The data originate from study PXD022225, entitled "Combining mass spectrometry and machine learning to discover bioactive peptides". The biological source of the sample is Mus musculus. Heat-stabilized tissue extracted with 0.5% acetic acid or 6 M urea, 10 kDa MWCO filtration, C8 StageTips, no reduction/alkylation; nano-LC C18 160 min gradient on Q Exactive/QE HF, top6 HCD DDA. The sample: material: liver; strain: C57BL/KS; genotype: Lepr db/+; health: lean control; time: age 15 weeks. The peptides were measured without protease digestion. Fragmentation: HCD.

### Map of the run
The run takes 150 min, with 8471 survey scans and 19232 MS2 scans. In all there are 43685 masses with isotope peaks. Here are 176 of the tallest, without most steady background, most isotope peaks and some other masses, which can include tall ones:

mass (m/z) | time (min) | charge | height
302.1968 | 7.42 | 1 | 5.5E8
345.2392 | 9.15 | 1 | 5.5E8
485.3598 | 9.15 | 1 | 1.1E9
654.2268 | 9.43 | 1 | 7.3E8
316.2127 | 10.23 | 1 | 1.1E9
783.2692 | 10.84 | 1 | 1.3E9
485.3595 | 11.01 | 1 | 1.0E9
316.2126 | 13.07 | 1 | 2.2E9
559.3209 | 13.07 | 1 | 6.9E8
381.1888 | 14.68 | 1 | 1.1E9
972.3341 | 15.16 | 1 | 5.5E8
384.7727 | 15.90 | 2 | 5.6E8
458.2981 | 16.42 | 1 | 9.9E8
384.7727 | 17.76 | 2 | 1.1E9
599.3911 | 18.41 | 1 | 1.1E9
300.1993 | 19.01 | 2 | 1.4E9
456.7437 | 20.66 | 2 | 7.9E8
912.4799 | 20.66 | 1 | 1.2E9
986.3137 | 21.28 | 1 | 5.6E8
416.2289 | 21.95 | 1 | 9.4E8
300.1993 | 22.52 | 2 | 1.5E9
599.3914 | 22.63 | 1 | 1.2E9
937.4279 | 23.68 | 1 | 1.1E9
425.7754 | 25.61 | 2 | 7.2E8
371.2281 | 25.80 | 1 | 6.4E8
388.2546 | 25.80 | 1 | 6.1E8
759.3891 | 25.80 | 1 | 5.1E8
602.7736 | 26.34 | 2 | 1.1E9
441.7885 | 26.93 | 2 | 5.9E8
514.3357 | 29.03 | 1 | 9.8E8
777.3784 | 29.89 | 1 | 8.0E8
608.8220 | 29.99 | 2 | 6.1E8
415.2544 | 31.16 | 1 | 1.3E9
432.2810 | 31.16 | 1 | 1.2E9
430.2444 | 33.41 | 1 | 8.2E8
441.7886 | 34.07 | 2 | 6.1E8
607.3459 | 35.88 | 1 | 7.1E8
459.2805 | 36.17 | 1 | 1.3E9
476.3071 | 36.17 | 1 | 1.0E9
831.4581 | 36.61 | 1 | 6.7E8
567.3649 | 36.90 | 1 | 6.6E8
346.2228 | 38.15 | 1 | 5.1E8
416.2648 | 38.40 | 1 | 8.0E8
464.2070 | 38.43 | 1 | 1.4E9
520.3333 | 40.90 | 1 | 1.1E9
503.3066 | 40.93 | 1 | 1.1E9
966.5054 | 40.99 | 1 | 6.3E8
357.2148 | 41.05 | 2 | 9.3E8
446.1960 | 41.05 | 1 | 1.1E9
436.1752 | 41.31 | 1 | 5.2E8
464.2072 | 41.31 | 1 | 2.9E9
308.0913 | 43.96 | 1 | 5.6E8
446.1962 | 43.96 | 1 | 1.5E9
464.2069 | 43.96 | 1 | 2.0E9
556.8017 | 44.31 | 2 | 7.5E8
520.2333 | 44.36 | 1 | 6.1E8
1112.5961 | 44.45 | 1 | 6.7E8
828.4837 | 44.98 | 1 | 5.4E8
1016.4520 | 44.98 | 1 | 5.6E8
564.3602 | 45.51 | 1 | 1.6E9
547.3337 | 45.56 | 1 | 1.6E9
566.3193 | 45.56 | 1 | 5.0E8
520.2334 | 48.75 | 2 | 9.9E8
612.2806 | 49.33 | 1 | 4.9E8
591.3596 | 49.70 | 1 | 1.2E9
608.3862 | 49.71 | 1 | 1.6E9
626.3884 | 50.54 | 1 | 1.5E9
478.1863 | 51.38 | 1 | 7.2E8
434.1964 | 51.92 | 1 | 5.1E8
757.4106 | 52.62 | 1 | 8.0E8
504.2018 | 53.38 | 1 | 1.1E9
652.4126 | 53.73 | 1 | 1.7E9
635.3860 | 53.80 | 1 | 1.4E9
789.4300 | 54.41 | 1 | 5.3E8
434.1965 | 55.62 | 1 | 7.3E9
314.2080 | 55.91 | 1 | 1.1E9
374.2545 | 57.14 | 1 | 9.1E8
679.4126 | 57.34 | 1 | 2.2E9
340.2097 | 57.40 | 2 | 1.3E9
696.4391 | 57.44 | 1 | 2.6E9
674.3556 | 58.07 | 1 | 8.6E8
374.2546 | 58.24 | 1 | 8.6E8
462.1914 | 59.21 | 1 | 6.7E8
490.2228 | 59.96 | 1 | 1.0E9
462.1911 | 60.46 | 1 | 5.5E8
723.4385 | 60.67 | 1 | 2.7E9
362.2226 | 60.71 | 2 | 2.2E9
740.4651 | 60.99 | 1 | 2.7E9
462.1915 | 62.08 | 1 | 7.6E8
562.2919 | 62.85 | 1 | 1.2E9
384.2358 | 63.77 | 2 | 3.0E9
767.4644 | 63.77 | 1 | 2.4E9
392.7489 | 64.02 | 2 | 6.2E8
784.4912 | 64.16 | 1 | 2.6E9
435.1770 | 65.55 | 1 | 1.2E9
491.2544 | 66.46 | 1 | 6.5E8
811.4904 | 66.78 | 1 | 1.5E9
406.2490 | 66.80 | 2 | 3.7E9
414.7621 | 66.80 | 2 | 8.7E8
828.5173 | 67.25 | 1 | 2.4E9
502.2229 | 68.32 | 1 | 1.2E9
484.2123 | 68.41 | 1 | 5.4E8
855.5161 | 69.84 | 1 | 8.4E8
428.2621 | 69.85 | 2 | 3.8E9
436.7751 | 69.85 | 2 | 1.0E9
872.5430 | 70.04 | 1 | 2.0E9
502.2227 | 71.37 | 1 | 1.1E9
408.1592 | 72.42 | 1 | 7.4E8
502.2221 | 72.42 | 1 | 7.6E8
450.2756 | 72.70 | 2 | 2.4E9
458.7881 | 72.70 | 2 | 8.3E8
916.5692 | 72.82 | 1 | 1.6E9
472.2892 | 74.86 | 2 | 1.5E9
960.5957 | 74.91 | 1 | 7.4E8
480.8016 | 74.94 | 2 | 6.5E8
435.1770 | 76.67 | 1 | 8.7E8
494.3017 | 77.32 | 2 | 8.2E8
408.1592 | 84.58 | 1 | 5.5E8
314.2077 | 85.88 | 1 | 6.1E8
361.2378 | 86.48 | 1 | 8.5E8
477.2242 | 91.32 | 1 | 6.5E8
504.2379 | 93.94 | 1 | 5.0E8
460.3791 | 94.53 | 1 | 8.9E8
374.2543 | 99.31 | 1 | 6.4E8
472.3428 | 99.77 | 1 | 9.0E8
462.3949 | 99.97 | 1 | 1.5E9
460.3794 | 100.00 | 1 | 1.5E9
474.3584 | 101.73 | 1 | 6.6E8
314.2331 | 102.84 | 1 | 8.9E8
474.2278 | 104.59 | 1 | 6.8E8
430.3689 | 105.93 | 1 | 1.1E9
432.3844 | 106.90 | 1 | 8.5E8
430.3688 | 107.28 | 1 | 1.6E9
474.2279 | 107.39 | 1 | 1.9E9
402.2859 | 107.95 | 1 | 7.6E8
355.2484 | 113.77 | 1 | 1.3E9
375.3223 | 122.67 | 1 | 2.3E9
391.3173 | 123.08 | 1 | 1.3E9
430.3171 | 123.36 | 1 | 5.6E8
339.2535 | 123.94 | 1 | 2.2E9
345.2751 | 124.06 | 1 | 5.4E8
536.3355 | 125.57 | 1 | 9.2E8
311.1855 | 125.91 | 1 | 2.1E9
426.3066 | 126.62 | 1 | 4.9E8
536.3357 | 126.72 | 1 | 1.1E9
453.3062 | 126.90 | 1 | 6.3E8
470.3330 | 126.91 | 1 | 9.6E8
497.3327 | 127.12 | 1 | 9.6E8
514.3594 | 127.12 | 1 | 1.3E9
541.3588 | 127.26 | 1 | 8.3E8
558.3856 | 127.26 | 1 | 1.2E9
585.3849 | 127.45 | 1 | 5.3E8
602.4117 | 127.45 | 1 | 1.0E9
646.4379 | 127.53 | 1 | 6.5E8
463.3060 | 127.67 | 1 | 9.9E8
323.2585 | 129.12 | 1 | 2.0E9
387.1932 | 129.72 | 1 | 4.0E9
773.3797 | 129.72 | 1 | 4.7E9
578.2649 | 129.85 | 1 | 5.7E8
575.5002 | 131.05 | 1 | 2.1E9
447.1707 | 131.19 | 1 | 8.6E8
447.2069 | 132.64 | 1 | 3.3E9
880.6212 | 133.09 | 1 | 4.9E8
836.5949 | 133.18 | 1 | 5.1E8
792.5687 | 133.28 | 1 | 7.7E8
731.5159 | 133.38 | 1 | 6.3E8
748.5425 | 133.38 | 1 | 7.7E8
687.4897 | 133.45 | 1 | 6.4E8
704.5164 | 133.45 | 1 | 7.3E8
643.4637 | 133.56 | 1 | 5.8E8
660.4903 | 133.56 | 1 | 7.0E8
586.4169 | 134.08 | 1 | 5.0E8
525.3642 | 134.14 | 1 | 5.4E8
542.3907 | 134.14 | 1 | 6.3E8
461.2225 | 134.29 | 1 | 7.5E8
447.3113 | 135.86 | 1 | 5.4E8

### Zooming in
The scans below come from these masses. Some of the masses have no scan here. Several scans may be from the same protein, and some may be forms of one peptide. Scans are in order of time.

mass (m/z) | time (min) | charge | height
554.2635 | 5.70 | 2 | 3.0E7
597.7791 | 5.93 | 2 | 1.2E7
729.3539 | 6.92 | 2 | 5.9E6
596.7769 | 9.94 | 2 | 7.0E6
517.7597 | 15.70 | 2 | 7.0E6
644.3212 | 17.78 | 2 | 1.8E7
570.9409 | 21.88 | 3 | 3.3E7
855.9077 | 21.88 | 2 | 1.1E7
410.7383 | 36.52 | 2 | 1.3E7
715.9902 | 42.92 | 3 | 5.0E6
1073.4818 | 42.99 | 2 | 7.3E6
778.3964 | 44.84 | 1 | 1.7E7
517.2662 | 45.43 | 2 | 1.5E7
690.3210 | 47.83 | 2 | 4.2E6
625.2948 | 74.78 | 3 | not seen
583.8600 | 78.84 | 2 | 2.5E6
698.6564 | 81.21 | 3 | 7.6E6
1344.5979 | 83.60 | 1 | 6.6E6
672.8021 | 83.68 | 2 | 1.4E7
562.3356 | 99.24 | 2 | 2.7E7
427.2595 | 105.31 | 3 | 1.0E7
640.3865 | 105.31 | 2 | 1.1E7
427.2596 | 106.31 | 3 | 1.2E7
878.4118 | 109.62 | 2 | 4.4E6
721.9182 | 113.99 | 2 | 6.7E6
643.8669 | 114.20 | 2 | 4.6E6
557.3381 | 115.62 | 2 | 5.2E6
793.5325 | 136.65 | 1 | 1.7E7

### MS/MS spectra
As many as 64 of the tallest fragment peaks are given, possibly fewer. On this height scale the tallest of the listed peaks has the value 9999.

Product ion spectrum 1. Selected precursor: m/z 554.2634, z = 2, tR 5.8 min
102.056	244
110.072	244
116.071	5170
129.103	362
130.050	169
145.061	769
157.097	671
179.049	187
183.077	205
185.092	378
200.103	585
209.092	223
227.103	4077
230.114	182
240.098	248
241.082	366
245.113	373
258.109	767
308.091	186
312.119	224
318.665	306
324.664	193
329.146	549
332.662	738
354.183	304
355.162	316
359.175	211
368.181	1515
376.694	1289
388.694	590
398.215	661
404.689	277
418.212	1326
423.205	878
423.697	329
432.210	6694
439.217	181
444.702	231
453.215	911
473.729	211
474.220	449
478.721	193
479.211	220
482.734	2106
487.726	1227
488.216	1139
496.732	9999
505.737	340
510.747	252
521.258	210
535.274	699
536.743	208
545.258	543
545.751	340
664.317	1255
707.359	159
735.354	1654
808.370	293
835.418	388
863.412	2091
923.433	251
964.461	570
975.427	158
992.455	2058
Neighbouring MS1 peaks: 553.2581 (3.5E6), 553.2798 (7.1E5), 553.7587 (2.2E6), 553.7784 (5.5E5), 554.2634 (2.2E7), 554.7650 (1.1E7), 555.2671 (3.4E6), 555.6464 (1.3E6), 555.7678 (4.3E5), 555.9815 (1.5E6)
Peak annotations: [(116.071, "y1"), (245.113, "y2"), (923.433, "y8"), (510.747, "y9 2+"), (185.092, "b2"), (398.215, "b4"), (535.274, "b5"), (664.317, "b6"), (332.662, "b6 2+"), (735.354, "b7"), (368.181, "b7 2+"), (863.412, "b8"), (432.210, "b8 2+"), (992.455, "b9"), (496.732, "b9 2+"), (227.103, "y2-H2O"), (355.162, "y3-H2O"), (453.215, "y8-H2O 2+"), (359.175, "b7-H2O 2+"), (423.205, "b8-H2O 2+"), (423.697, "b8-NH3 2+"), (975.427, "b9-NH3"), (487.726, "b9-H2O 2+"), (488.216, "b9-NH3 2+"), (157.097, "a2"), (707.359, "a7"), (835.418, "a8"), (964.461, "a9"), (545.258, "precursor-H2O 2+"), (545.751, "precursor-NH3 2+"), (200.103, "AQ internal"), (230.114, "QE-CO internal"), (240.098, "QE-H2O internal"), (258.109, "QE internal"), (329.146, "EAQ internal"), (102.056, "E immonium"), (110.072, "H immonium")]
Peptide call: SPGRHEAQEP [0.98]
From: Tripeptidyl-peptidase 1 (Tpp1, O89023)

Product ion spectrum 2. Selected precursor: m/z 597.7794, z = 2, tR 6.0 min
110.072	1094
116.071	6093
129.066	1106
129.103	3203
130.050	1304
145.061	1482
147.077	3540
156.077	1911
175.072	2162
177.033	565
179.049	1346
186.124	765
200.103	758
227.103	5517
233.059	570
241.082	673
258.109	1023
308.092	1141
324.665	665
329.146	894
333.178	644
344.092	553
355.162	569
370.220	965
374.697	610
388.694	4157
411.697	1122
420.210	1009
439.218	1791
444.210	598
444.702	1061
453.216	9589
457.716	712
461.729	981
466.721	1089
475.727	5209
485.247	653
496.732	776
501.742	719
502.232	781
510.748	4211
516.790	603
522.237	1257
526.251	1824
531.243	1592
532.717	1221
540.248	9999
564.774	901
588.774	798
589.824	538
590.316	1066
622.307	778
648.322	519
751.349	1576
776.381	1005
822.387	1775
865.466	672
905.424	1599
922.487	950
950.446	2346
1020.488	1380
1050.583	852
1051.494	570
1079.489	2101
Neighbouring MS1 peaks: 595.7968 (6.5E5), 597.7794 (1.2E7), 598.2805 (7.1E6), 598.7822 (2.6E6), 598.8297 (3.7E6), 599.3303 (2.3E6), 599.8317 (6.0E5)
Against scan 1, this peptide measures about 87.03 Da heavier. Shared peaks include that scan's y1 and y9 2+. Moved by the same mass, divided by the ion's charge: scan 1's b4 to 485.247 (b5 here), b5 to 622.307 (b6 here), b6 to 751.349 (b7 here), b7 to 822.387 (b8 here), b7 2+ to 411.697 (b8 2+ here).
Peak annotations: [(116.071, "y1"), (444.210, "y4"), (1020.488, "y9"), (510.748, "y9 2+"), (175.072, "b2"), (329.146, "b4"), (485.247, "b5"), (622.307, "b6"), (751.349, "b7"), (822.387, "b8"), (411.697, "b8 2+"), (950.446, "b9"), (475.727, "b9 2+"), (1079.489, "b10"), (540.248, "b10 2+"), (227.103, "y2-H2O"), (355.162, "y3-H2O"), (905.424, "y8-H2O"), (453.216, "y8-H2O 2+"), (501.742, "y9-H2O 2+"), (502.232, "y9-NH3 2+"), (466.721, "b9-H2O 2+"), (531.243, "b10-H2O 2+"), (147.077, "a2"), (1051.494, "a10"), (588.774, "precursor-H2O 2+"), (200.103, "AQ internal"), (258.109, "QE internal"), (648.322, "PGRHEA internal"), (110.072, "H immonium")]
Peptide call: SSPGRHEAQEP [0.99]
From: Tripeptidyl-peptidase 1 (Tpp1, O89023)

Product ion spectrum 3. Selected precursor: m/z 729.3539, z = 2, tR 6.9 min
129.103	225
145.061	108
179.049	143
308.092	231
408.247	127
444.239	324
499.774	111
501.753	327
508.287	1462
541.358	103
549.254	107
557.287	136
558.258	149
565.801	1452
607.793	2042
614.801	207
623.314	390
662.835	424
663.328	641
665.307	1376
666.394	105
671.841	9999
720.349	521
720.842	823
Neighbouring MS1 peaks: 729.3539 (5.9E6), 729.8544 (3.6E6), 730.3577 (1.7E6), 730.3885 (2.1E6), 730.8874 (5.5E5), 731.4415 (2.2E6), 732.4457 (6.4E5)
Peak annotations: [(408.247, "y6 2+"), (508.287, "y8 2+"), (565.801, "y9 2+"), (623.314, "y10 2+"), (671.841, "y11 2+"), (129.103, "y1-H2O"), (541.358, "y4-NH3"), (499.774, "y8-NH3 2+"), (557.287, "y9-NH3 2+"), (614.801, "y10-NH3 2+"), (662.835, "y11-H2O 2+"), (663.328, "y11-NH3 2+"), (720.349, "precursor-H2O 2+"), (720.842, "precursor-NH3 2+")]
Peptide call: DPDDAEEQRRVK [0.90]
From: Probable D-lactate dehydrogenase, mitochondrial (Ldhd, Q7TNG8)

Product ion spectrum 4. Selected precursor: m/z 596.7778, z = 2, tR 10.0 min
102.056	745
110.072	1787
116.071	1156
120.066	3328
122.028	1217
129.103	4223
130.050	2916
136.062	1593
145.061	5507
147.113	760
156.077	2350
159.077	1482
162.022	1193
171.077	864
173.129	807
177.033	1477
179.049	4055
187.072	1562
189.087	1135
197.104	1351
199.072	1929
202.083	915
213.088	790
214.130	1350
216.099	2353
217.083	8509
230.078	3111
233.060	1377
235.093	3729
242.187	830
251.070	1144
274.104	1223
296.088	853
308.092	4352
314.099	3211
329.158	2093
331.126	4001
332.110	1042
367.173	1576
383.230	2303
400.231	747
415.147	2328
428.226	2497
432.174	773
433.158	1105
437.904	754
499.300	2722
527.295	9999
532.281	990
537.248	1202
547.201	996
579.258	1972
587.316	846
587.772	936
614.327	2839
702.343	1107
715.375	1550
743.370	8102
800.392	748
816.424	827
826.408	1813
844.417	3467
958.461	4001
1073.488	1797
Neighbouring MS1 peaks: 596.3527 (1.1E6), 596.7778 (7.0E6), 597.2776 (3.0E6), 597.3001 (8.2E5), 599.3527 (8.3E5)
Peak annotations: [(120.066, "y1"), (235.093, "y2"), (329.158, "b3"), (428.226, "b4"), (527.295, "b5"), (614.327, "b6"), (743.370, "b7"), (844.417, "b8"), (958.461, "b9"), (1073.488, "b10"), (537.248, "b10 2+"), (102.056, "y1-H2O"), (217.083, "y2-H2O"), (331.126, "y3-H2O"), (332.110, "y3-NH3"), (432.174, "y4-H2O"), (433.158, "y4-NH3"), (826.408, "b8-H2O"), (145.061, "a2"), (400.231, "a4"), (499.300, "a5"), (715.375, "a7"), (816.424, "a8"), (587.772, "precursor-H2O 2+"), (202.083, "ND-CO internal"), (214.130, "GR internal"), (216.099, "TN internal"), (230.078, "ND internal")]
Peptide call: DGRVVSETNDT [0.99]
From: Keratin, type I cytoskeletal 18 (Krt18, P05784) (or a close relative)

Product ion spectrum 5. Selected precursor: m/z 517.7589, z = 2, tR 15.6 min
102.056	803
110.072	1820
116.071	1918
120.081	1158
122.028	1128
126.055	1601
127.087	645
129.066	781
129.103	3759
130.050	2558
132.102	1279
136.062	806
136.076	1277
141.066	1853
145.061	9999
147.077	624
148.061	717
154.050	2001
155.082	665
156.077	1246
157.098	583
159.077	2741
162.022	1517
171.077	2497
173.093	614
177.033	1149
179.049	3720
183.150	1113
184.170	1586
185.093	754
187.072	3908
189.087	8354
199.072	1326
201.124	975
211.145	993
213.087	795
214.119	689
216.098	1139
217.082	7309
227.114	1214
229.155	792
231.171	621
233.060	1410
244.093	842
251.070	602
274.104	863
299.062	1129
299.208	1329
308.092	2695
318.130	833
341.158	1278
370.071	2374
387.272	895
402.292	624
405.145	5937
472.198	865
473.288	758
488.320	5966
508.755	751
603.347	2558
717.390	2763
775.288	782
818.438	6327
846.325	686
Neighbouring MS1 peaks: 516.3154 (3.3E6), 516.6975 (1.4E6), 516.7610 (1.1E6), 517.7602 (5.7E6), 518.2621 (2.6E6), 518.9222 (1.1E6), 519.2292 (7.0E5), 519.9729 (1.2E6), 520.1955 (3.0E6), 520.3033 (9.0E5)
Peak annotations: [(132.102, "y1"), (231.171, "y2"), (387.272, "y3"), (488.320, "y4"), (603.347, "y5"), (717.390, "y6"), (818.438, "y7"), (217.082, "b2"), (318.130, "b3"), (199.072, "b2-H2O"), (189.087, "a2"), (508.755, "precursor-H2O 2+"), (102.056, "E immonium")]
Peptide call: SETNDTRVL [0.99]
From: Keratin, type I cytoskeletal 18 (Krt18, P05784) (or a close relative)

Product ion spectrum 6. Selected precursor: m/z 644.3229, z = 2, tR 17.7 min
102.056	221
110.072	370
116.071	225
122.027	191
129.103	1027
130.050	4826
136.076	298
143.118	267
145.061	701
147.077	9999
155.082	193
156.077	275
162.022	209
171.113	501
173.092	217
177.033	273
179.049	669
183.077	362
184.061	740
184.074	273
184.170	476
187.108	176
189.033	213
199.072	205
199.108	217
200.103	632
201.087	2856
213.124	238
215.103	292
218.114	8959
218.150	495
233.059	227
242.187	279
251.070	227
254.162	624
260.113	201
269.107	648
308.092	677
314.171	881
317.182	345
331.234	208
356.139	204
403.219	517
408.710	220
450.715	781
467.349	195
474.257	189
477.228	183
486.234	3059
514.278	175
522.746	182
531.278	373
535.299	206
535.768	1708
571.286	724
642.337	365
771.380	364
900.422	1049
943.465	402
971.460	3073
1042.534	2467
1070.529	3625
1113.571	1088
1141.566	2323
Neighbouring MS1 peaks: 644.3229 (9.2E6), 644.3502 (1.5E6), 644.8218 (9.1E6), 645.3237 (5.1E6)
Peak annotations: [(147.077, "y1"), (218.114, "y2"), (317.182, "y3"), (254.162, "b2"), (514.278, "b4"), (642.337, "b5"), (771.380, "b6"), (900.422, "b7"), (450.715, "b7 2+"), (971.460, "b8"), (486.234, "b8 2+"), (1070.529, "b9"), (535.768, "b9 2+"), (1141.566, "b10"), (571.286, "b10 2+"), (130.050, "y1-NH3"), (200.103, "y2-H2O"), (201.087, "y2-NH3"), (477.228, "b8-H2O 2+"), (943.465, "a8"), (1042.534, "a9"), (1113.571, "a10"), (143.118, "AV-CO internal"), (171.113, "AV internal"), (102.056, "E immonium"), (136.076, "Y immonium")]
Peptide call: RPPYQEEAVAQ [0.98]
From: Tripeptidyl-peptidase 1 (Tpp1, O89023)

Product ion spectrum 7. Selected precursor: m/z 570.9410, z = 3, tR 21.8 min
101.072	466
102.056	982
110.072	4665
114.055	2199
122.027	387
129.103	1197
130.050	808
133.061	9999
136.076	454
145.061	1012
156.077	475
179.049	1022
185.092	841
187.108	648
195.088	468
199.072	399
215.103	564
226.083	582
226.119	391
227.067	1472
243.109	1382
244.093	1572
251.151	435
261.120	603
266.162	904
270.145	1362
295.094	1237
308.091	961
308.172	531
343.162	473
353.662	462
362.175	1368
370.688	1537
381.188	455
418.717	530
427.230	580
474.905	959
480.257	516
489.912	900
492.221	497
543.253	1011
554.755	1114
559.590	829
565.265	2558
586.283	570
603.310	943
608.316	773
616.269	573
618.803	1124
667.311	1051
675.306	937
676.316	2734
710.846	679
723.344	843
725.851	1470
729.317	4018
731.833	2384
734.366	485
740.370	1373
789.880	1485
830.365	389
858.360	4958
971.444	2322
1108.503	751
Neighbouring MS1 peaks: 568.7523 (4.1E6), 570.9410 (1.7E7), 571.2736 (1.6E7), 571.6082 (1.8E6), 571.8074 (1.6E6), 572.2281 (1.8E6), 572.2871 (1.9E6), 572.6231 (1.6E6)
Peak annotations: [(133.061, "y1"), (261.120, "y2"), (603.310, "y5"), (740.370, "y6"), (370.688, "y6 2+"), (427.230, "y7 2+"), (114.055, "b1"), (185.092, "b2"), (543.253, "b5"), (729.317, "b7"), (858.360, "b8"), (971.444, "b9"), (1108.503, "b10"), (554.755, "b10 2+"), (618.803, "b11 2+"), (676.316, "b12 2+"), (725.851, "b13 2+"), (789.880, "b14 2+"), (243.109, "y2-H2O"), (244.093, "y2-NH3"), (343.162, "y3-NH3"), (586.283, "y5-NH3"), (723.344, "y6-NH3"), (362.175, "y6-NH3 2+"), (418.717, "y7-NH3 2+"), (667.311, "b12-H2O 2+"), (830.365, "a8"), (565.265, "precursor-NH3 3+"), (187.108, "DV-CO internal"), (215.103, "DV internal"), (251.151, "IH internal"), (266.162, "HK internal"), (381.188, "HKD internal"), (480.257, "HKDV internal"), (101.072, "Q immonium"), (102.056, "E immonium"), (110.072, "H immonium")]
Peptide call: (+42.01)-AASRDADEIHKDVQN [0.99]
From: Arsenite methyltransferase (As3mt, Q91WU5)

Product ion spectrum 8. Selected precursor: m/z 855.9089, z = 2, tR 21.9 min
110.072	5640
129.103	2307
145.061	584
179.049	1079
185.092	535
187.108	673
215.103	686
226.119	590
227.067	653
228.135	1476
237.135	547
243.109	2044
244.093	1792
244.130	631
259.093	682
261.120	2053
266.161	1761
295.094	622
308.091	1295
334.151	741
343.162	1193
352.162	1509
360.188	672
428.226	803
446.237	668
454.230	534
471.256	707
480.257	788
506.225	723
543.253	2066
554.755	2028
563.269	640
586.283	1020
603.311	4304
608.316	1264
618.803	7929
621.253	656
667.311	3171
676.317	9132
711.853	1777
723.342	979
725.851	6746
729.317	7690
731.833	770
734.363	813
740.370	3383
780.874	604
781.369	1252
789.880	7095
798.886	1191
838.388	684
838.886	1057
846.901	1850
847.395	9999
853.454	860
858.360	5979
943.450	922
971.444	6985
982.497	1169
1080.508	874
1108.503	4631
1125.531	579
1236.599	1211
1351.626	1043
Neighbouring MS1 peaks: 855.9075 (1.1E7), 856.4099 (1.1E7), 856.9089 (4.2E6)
Same neutral mass as scan 7, at another charge and at about the same time. Recurring here: that scan's b10 2+, b11 2+, b12 2+, b13 2+, b14 2+, y2, y5 and y6.
Peak annotations: [(261.120, "y2"), (360.188, "y3"), (603.311, "y5"), (740.370, "y6"), (853.454, "y7"), (982.497, "y8"), (185.092, "b2"), (428.226, "b4"), (543.253, "b5"), (729.317, "b7"), (858.360, "b8"), (971.444, "b9"), (1108.503, "b10"), (554.755, "b10 2+"), (1236.599, "b11"), (618.803, "b11 2+"), (1351.626, "b12"), (676.317, "b12 2+"), (725.851, "b13 2+"), (789.880, "b14 2+"), (243.109, "y2-H2O"), (244.093, "y2-NH3"), (343.162, "y3-NH3"), (586.283, "y5-NH3"), (723.342, "y6-NH3"), (667.311, "b12-H2O 2+"), (780.874, "b14-H2O 2+"), (781.369, "b14-NH3 2+"), (244.130, "a3"), (943.450, "a9"), (1080.508, "a10"), (846.901, "precursor-H2O 2+"), (847.395, "precursor-NH3 2+"), (187.108, "DV-CO internal"), (215.103, "DV internal"), (228.135, "VQ internal"), (266.161, "HK internal"), (471.256, "KDVQ internal"), (480.257, "HKDV internal"), (110.072, "H immonium")]
Peptide call: (+42.01)-AASRDADEIHKDVQN [0.99]
From: Arsenite methyltransferase (As3mt, Q91WU5)

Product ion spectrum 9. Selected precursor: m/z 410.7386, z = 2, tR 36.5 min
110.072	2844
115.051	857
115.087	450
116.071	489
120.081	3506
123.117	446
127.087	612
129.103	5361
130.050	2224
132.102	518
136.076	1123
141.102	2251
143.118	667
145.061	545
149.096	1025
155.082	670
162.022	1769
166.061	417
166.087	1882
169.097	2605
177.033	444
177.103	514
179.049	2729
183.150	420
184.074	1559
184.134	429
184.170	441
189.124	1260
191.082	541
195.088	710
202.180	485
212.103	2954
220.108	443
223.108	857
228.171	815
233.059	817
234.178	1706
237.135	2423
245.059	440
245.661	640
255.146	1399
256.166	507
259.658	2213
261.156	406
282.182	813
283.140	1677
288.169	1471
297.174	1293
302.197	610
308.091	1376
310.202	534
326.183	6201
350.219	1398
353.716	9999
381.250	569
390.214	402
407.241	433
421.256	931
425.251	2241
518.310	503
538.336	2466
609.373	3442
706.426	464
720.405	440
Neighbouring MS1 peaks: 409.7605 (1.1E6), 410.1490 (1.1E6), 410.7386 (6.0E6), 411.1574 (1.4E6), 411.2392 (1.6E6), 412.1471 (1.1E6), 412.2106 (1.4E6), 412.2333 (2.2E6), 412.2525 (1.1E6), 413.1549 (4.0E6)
Peak annotations: [(132.102, "y1"), (189.124, "y2"), (326.183, "y3"), (425.251, "y4"), (538.336, "y5"), (609.373, "y6"), (706.426, "y7"), (353.716, "y7 2+"), (115.051, "b2"), (212.103, "b3"), (283.140, "b4"), (407.241, "y4-H2O"), (255.146, "a4"), (282.182, "PAI internal"), (350.219, "IVH internal"), (381.250, "PAIV internal"), (421.256, "AIVH internal"), (518.310, "PAIVH internal"), (110.072, "H immonium")]
Peptide call: GGPAIVHGL [0.99]
From: Fatty acid CoA ligase Acsl3 (Acsl3, Q9CZW4)

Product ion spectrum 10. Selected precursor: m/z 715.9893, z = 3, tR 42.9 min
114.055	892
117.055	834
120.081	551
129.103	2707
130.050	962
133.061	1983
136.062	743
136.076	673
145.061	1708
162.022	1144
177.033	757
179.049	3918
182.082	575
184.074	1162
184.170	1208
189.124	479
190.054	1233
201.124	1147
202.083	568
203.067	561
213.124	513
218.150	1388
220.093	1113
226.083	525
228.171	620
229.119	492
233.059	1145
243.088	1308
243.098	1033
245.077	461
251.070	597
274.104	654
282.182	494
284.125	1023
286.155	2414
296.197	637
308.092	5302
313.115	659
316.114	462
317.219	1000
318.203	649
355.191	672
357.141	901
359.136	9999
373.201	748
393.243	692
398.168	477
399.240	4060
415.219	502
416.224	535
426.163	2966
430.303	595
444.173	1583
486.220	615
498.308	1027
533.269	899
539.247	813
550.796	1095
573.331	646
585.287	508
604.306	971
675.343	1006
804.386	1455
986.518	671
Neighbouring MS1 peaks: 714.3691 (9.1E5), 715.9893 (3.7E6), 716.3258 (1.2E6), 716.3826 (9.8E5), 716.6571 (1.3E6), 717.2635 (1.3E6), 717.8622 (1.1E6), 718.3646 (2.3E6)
Peak annotations: [(133.061, "y1"), (220.093, "y2"), (533.269, "y5"), (604.306, "y6"), (675.343, "y7"), (804.386, "y8"), (114.055, "b1"), (243.098, "b2"), (357.141, "b3"), (444.173, "b4"), (202.083, "y2-H2O"), (203.067, "y2-NH3"), (274.104, "y3-NH3"), (426.163, "b4-H2O"), (539.247, "b5-H2O"), (284.125, "PAD internal")]
Peptide call: (+42.01)-AENSLSDGGPADSVEAAKNASN [0.90]
From: Nucleosome assembly protein 1-like 4 (Nap1l4, Q78ZA7)

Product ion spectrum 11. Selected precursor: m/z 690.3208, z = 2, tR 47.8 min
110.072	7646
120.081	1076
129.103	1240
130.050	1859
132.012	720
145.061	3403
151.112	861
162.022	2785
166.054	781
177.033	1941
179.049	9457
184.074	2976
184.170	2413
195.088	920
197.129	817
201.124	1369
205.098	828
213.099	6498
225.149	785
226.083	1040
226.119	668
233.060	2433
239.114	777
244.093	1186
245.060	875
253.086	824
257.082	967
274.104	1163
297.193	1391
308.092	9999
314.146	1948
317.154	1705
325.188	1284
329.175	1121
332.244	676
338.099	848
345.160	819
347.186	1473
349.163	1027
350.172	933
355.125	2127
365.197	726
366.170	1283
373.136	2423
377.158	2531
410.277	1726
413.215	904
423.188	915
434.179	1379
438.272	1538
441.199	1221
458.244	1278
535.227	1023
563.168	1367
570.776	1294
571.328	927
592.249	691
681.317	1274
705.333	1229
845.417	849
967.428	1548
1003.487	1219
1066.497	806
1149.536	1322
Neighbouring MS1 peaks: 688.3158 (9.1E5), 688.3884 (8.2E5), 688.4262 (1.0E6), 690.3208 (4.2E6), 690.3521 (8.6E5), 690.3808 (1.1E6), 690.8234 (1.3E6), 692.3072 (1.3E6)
Peak annotations: [(213.099, "y2"), (314.146, "y3"), (413.215, "y4"), (845.417, "y8"), (1003.487, "y10"), (570.776, "y11 2+"), (377.158, "b3"), (434.179, "b4"), (535.227, "b5"), (592.249, "b6"), (705.333, "b7"), (967.428, "b9"), (1066.497, "b10"), (195.088, "y2-H2O"), (1149.536, "b11-H2O"), (349.163, "a3"), (681.317, "precursor-H2O 2+"), (110.072, "H immonium"), (120.081, "F immonium")]
Peptide call: (-17.03)-QQHGTGLFDVTHG [0.99]
From: Tripeptidyl-peptidase 1 (Tpp1, O89023)

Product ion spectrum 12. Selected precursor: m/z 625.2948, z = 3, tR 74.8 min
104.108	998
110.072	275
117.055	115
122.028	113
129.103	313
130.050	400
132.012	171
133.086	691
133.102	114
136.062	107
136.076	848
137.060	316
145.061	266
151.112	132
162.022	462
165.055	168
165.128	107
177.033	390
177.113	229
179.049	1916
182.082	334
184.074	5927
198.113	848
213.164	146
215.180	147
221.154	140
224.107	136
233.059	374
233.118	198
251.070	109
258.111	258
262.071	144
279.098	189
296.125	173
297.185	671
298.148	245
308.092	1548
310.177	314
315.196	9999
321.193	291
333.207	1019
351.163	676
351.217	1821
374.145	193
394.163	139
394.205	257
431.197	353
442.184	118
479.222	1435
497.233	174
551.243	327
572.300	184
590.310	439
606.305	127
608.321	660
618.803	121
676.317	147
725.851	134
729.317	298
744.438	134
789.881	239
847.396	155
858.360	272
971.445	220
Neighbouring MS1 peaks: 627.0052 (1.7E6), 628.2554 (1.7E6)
Compared with scan 8, the neutral mass is about 163.06 Da heavier. Shared peaks include scan 8's b7, b8, b9, b11 2+, b12 2+, b13 2+ and b14 2+.
Peak annotations: [(182.082, "y1"), (296.125, "y2"), (729.317, "b7"), (858.360, "b8"), (971.445, "b9"), (618.803, "b11 2+"), (676.317, "b12 2+"), (725.851, "b13 2+"), (789.881, "b14 2+"), (279.098, "y2-NH3"), (110.072, "H immonium"), (136.076, "Y immonium")]
Peptide call: (+42.01)-AASRDADEIHKDVQNY [0.90]
From: Arsenite methyltransferase (As3mt, Q91WU5)

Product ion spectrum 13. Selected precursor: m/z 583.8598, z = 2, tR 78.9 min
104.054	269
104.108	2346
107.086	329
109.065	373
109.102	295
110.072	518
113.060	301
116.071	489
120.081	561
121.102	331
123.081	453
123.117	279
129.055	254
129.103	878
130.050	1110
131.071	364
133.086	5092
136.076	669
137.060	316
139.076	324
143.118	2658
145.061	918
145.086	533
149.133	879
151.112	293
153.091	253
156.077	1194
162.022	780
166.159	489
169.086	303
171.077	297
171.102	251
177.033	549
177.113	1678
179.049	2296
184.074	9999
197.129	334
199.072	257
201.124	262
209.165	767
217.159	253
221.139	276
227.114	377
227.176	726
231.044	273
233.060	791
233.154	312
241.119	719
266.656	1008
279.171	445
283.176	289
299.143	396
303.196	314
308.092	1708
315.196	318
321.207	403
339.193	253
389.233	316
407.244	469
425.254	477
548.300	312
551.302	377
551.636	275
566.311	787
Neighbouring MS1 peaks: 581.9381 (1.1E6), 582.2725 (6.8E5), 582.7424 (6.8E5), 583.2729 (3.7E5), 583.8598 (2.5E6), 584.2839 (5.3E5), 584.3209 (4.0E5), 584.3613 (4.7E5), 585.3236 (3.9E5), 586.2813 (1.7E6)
Peak annotations: -
Peptide call: unknown

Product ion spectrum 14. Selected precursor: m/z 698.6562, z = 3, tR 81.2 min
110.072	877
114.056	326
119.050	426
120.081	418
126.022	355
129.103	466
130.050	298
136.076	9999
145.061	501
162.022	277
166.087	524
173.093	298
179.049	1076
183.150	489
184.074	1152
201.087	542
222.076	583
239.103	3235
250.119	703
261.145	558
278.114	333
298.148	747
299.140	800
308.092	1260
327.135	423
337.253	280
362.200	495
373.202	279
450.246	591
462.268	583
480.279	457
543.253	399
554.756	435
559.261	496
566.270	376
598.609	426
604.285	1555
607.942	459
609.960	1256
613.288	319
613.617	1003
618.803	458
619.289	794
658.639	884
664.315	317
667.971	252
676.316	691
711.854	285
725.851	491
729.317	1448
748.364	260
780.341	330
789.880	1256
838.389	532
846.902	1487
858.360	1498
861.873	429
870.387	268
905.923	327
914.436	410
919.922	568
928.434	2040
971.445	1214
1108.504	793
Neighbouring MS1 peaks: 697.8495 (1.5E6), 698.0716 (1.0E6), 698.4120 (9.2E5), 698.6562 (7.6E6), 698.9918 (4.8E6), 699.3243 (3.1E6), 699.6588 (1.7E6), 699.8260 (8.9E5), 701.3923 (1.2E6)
Compared with scan 12, this peptide measures about 220.08 Da heavier. Recurring here: scan 12's b7, b8, b9, b11 2+, b12 2+, b13 2+ and b14 2+.
Peak annotations: [(239.103, "y2"), (114.056, "b1"), (543.253, "b5"), (729.317, "b7"), (858.360, "b8"), (971.445, "b9"), (1108.504, "b10"), (554.756, "b10 2+"), (618.803, "b11 2+"), (676.316, "b12 2+"), (725.851, "b13 2+"), (789.880, "b14 2+"), (846.902, "b15 2+"), (928.434, "b16 2+"), (838.389, "b15-NH3 2+"), (919.922, "b16-NH3 2+"), (250.119, "NY-CO internal"), (278.114, "NY internal"), (299.140, "YY-CO internal"), (327.135, "YY internal"), (110.072, "H immonium"), (136.076, "Y immonium")]
Peptide call: (+42.01)-AASRDADEIHKDVQNYYG [0.99]
From: Arsenite methyltransferase (As3mt, Q91WU5)

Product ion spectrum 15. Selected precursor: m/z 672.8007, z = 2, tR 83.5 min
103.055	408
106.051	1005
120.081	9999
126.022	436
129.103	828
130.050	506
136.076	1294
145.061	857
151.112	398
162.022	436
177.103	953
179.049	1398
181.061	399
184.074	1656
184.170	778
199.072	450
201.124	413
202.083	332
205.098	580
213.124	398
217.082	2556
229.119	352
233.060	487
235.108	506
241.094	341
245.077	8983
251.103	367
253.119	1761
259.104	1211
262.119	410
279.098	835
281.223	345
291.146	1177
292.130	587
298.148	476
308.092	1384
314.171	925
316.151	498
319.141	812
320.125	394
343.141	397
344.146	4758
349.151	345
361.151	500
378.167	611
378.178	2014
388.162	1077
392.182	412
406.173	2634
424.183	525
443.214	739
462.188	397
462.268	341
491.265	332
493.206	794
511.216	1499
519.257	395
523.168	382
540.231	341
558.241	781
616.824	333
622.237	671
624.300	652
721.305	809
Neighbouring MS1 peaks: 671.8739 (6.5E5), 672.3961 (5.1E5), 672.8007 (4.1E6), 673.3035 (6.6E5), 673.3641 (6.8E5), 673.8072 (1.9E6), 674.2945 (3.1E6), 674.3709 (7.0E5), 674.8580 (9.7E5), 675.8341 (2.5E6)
Peak annotations: [(106.051, "y1"), (253.119, "y2"), (424.183, "y5"), (511.216, "y6"), (624.300, "y7"), (245.077, "b2"), (344.146, "b3"), (443.214, "b4"), (558.241, "b5"), (721.305, "b6"), (235.108, "y2-H2O"), (292.130, "y3-H2O"), (349.151, "y4-H2O"), (406.173, "y5-H2O"), (493.206, "y6-H2O"), (540.231, "b5-H2O"), (217.082, "a2"), (316.151, "a3"), (145.061, "SG internal"), (177.103, "GF-CO internal"), (184.074, "SGG-H2O internal"), (201.124, "IS internal"), (202.083, "SGG internal"), (205.098, "GF internal"), (229.119, "EV internal"), (251.103, "DY-CO internal"), (259.104, "SGGG internal"), (262.119, "GGF internal"), (279.098, "DY internal"), (314.171, "VVD internal"), (319.141, "GGGF internal"), (378.167, "VDY internal"), (392.182, "DYI internal"), (120.081, "F immonium"), (136.076, "Y immonium")]
Peptide call: DEVVDYISGGGFS [0.99]
From: Tripeptidyl-peptidase 1 (Tpp1, O89023)

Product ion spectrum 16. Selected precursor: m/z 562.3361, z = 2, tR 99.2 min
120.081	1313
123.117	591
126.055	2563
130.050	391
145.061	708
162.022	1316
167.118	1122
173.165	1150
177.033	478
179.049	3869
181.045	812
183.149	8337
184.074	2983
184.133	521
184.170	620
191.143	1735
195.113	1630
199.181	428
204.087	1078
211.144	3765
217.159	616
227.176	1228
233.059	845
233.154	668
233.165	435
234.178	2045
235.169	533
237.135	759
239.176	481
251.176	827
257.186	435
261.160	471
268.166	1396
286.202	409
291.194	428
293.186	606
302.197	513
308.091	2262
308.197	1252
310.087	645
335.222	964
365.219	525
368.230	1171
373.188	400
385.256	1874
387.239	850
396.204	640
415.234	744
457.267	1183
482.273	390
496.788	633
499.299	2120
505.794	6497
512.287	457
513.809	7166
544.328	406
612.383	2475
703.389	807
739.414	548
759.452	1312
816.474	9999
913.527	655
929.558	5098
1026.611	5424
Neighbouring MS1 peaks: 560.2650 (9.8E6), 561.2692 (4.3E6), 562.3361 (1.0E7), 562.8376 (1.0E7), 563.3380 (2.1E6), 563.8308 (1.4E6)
Peak annotations: [(385.256, "y3"), (499.299, "y4"), (612.383, "y5"), (759.452, "y6"), (816.474, "y7"), (929.558, "y8"), (1026.611, "y9"), (513.809, "y9 2+"), (195.113, "b2"), (308.197, "b3"), (365.219, "b4"), (512.287, "b5"), (739.414, "b7"), (496.788, "b9 2+"), (368.230, "y3-NH3"), (482.273, "y4-NH3"), (167.118, "a2"), (183.149, "PL-CO internal"), (211.144, "PL internal"), (233.165, "FL-CO internal"), (261.160, "FL internal"), (268.166, "PLG internal"), (415.234, "PLGF internal"), (120.081, "F immonium")]
Peptide call: PPLGFLNPRL [0.99]
From: Tripeptidyl-peptidase 1 (Tpp1, O89023)

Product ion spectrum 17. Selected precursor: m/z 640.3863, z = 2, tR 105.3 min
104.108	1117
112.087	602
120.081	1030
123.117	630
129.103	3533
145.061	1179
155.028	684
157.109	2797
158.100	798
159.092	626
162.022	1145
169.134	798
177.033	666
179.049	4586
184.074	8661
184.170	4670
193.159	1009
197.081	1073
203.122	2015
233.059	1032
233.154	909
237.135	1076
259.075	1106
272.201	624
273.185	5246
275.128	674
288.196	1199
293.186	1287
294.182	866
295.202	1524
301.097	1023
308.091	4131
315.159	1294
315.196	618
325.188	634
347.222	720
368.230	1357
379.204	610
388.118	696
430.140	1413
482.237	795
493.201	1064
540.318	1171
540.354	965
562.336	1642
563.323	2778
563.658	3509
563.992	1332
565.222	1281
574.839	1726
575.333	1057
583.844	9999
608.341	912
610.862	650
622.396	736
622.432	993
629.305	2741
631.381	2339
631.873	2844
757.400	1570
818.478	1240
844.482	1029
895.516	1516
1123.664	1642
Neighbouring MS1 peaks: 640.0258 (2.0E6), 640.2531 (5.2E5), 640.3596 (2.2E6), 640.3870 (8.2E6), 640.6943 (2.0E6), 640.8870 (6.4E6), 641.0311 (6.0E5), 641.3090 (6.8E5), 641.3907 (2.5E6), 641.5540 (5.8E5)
Peak annotations: [(1123.664, "y10"), (562.336, "y10 2+"), (895.516, "b8"), (574.839, "b10 2+"), (368.230, "y3-NH3"), (237.135, "b2-NH3"), (631.381, "precursor-H2O 2+"), (631.873, "precursor-NH3 2+"), (112.087, "R-NH3 immonium"), (120.081, "F immonium")]
Peptide call: RPPLGFLNPRL [0.90]
From: Tripeptidyl-peptidase 1 (Tpp1, O89023)

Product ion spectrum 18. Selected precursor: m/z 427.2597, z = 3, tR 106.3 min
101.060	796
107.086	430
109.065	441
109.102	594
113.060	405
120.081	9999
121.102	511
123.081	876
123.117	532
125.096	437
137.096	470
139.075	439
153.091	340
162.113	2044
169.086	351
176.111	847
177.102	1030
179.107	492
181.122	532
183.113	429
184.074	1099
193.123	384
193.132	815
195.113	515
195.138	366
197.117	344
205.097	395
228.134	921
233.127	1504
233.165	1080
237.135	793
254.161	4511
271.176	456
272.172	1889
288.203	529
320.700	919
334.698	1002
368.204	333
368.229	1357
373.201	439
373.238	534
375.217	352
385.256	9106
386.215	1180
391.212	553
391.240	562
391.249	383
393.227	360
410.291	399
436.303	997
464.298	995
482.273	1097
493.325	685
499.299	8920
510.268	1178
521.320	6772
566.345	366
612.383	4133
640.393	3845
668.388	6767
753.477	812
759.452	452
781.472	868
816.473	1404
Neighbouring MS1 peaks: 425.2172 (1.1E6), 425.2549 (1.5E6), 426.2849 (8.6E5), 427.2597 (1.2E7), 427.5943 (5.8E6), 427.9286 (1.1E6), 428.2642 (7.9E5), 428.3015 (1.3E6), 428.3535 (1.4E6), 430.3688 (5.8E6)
Compared with scan 16, the neutral mass is about 156.10 Da heavier. Shared peaks include that scan's y3, y4, y5, y6 and y7. Moved by the same mass: that scan's b3 to 464.298 (b4 here), b4 to 521.320 (b5 here), b5 to 668.388 (b6 here).
Peak annotations: [(288.203, "y2"), (385.256, "y3"), (193.132, "y3 2+"), (499.299, "y4"), (612.383, "y5"), (759.452, "y6"), (816.473, "y7"), (254.161, "b2"), (176.111, "b3 2+"), (464.298, "b4"), (521.320, "b5"), (668.388, "b6"), (334.698, "b6 2+"), (781.472, "b7"), (391.240, "b7 2+"), (271.176, "y2-NH3"), (368.229, "y3-NH3"), (482.273, "y4-NH3"), (237.135, "b2-NH3"), (436.303, "a4"), (493.325, "a5"), (640.393, "a6"), (753.477, "a7"), (177.102, "GF-CO internal"), (195.113, "PP internal"), (205.097, "GF internal"), (228.134, "LN internal"), (368.204, "NPR internal"), (120.081, "F immonium")]
Peptide call: RPPLGFLNPRL [0.99]
From: Tripeptidyl-peptidase 1 (Tpp1, O89023)

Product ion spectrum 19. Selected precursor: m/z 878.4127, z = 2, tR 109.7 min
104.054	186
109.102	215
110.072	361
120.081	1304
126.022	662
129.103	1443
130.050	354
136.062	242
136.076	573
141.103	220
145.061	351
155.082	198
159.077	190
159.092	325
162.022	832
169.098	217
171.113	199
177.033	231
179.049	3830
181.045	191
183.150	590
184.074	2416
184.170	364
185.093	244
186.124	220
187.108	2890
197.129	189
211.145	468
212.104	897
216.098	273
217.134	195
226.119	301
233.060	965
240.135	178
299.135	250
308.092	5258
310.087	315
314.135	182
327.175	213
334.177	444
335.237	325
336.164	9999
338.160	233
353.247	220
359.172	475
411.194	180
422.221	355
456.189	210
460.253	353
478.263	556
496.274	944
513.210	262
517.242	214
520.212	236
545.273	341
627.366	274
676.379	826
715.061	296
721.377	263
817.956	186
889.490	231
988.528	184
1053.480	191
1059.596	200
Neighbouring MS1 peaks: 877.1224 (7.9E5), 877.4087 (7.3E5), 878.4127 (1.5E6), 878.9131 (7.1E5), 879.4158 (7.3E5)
Peak annotations: [(187.108, "y2"), (334.177, "y3"), (545.273, "y5"), (155.082, "b2"), (212.104, "b3"), (513.210, "b5"), (1053.480, "b10"), (169.098, "y2-H2O"), (120.081, "F immonium"), (159.092, "W immonium")]
Peptide call: GPGWDPVTGWGTPNFPA [0.90]
From: Tripeptidyl-peptidase 1 (Tpp1, O89023)

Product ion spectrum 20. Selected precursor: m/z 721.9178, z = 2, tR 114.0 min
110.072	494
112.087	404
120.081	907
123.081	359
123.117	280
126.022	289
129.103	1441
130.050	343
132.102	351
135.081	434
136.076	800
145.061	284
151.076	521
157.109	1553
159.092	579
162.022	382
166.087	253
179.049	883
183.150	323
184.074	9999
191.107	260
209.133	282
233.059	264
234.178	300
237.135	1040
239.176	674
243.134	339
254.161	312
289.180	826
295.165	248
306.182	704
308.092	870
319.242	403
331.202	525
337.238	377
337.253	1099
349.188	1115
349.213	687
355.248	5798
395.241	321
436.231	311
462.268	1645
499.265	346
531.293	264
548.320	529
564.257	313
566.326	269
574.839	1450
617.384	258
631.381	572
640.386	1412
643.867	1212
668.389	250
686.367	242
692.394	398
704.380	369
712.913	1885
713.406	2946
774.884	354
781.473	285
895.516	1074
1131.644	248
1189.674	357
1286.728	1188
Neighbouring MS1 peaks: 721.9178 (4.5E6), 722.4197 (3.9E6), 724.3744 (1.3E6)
Against scan 17, this peptide measures about 163.06 Da heavier. Shared peaks include scan 17's b8 and b10 2+. Moved by the same mass, divided by the ion's charge: scan 17's y10 to 1286.728 (y11 here), y10 2+ to 643.867 (y11 2+ here).
Peak annotations: [(295.165, "y2"), (548.320, "y4"), (1189.674, "y10"), (1286.728, "y11"), (643.867, "y11 2+"), (254.161, "b2"), (668.389, "b6"), (781.473, "b7"), (895.516, "b8"), (574.839, "b10 2+"), (631.381, "b11 2+"), (531.293, "y4-NH3"), (237.135, "b2-NH3"), (1131.644, "b10-NH3"), (566.326, "b10-NH3 2+"), (712.913, "precursor-H2O 2+"), (713.406, "precursor-NH3 2+"), (112.087, "R-NH3 immonium"), (120.081, "F immonium"), (136.076, "Y immonium")]
Peptide call: RPPLGFLNPRLY [0.99]
From: Tripeptidyl-peptidase 1 (Tpp1, O89023)

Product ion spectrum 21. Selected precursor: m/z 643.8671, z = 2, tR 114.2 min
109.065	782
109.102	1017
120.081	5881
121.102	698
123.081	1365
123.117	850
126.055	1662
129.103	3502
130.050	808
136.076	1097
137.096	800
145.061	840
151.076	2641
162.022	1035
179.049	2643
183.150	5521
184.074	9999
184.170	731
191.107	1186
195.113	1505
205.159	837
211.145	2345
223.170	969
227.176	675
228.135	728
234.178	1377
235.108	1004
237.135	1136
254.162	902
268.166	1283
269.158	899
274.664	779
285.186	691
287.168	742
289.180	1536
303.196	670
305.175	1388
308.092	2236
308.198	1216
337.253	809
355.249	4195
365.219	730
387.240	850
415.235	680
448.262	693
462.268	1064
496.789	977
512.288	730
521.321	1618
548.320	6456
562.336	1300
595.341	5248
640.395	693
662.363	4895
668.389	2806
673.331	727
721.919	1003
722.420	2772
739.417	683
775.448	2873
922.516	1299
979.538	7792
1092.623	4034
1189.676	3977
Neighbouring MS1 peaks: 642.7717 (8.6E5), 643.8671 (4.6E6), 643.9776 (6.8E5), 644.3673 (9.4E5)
Against scan 20, the neutral mass is about 156.10 Da lighter. Shared peaks include that scan's y4 and y10. Shifted by that mass, divided by the ion's charge: that scan's b6 to 512.288 (b5 here), b8 to 739.417 (b7 here), b10 2+ to 496.789 (b9 2+ here).
Peak annotations: [(548.320, "y4"), (662.363, "y5"), (775.448, "y6"), (922.516, "y7"), (979.538, "y8"), (1092.623, "y9"), (1189.676, "y10"), (595.341, "y10 2+"), (195.113, "b2"), (308.198, "b3"), (365.219, "b4"), (512.288, "b5"), (739.417, "b7"), (496.789, "b9 2+"), (268.166, "PLG internal"), (415.235, "PLGF internal"), (120.081, "F immonium"), (136.076, "Y immonium")]
Peptide call: PPLGFLNPRLY [0.99]
From: Tripeptidyl-peptidase 1 (Tpp1, O89023)

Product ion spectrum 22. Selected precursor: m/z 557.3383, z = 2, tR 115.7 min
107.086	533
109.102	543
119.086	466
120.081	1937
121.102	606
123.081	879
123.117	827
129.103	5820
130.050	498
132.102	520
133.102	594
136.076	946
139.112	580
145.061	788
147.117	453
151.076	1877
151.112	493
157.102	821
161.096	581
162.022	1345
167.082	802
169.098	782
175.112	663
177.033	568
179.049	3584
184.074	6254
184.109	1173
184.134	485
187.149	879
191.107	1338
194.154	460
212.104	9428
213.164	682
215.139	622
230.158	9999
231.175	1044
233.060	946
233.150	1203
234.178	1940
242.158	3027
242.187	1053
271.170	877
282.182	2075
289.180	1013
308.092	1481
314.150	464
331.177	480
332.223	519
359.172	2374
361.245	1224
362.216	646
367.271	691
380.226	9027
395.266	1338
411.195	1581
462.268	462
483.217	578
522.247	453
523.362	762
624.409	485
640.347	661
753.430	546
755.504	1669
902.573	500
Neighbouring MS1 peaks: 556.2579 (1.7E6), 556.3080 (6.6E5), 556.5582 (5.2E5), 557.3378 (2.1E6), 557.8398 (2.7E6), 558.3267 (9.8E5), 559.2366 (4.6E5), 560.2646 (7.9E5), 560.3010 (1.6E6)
Peak annotations: [(132.102, "y1"), (233.150, "y2"), (361.245, "y3"), (755.504, "y7"), (902.573, "y8"), (212.104, "b2"), (359.172, "b3"), (640.347, "b6"), (753.430, "b7"), (215.139, "y2-H2O"), (184.109, "a2"), (331.177, "a3"), (282.182, "PAL internal"), (395.266, "PALL internal"), (523.362, "PALLK internal"), (624.409, "PALLKT internal"), (120.081, "F immonium")]
Peptide call: PNFPALLKTL [0.99]
From: Tripeptidyl-peptidase 1 (Tpp1, O89023)

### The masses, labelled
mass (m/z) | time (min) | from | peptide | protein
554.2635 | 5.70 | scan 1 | SPGRHEAQEP | Tpp1
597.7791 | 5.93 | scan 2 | SSPGRHEAQEP | Tpp1
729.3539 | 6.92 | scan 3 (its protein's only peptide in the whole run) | DPDDAEEQRRVK | Ldhd (rests on one peptide)
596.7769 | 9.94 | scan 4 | DGRVVSETNDT | Krt18 (or a close relative)
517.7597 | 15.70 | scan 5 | SETNDTRVL | Krt18 (or a close relative)
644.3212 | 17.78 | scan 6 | RPPYQEEAVAQ | Tpp1
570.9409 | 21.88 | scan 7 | (+42.01)-AASRDADEIHKDVQN | As3mt
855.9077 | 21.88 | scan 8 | (+42.01)-AASRDADEIHKDVQN | As3mt
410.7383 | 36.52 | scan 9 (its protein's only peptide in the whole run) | GGPAIVHGL | Acsl3 (rests on one peptide)
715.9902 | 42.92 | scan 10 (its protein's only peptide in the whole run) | (+42.01)-AENSLSDGGPADSVEAAKNASN | Nap1l4 (rests on one peptide)
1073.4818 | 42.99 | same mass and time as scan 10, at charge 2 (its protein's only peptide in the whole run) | (+42.01)-AENSLSDGGPADSVEAAKNASN | Nap1l4 (rests on one peptide)
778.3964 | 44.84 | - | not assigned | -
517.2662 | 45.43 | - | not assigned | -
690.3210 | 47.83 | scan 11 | (-17.03)-QQHGTGLFDVTHG | Tpp1
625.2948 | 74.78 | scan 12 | (+42.01)-AASRDADEIHKDVQNY | As3mt
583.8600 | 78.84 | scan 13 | not assigned | -
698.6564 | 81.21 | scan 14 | (+42.01)-AASRDADEIHKDVQNYYG | As3mt
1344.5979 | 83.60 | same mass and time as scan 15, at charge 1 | DEVVDYISGGGFS | Tpp1
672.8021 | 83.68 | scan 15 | DEVVDYISGGGFS | Tpp1
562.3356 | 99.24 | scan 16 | PPLGFLNPRL | Tpp1
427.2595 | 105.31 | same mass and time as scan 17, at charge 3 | RPPLGFLNPRL | Tpp1
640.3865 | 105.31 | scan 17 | RPPLGFLNPRL | Tpp1
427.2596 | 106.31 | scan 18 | RPPLGFLNPRL | Tpp1
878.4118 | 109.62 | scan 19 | GPGWDPVTGWGTPNFPA | Tpp1
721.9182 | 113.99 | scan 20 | RPPLGFLNPRLY | Tpp1
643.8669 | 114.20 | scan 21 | PPLGFLNPRLY | Tpp1
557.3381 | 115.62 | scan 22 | PNFPALLKTL | Tpp1
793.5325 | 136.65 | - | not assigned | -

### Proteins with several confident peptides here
- Scans 1, 2, 6, 11, 15, 16, 17, 18, 19, 20, 21 and 22: 11 peptides of Tripeptidyl-peptidase 1 (Tpp1, O89023). These scans cover residues 292-302, 400-412, 417-427, 496-520 and 538-559 of its 562 residues.
- Scans 4 and 5: 2 peptides of Keratin, type I cytoskeletal 18 (Krt18, P05784). These scans cover residues 408-421 of its 423 residues.
- Scans 7, 8, 12 and 14: 3 peptides of Arsenite methyltransferase (As3mt, Q91WU5). These scans cover residues 2-19 of its 376 residues.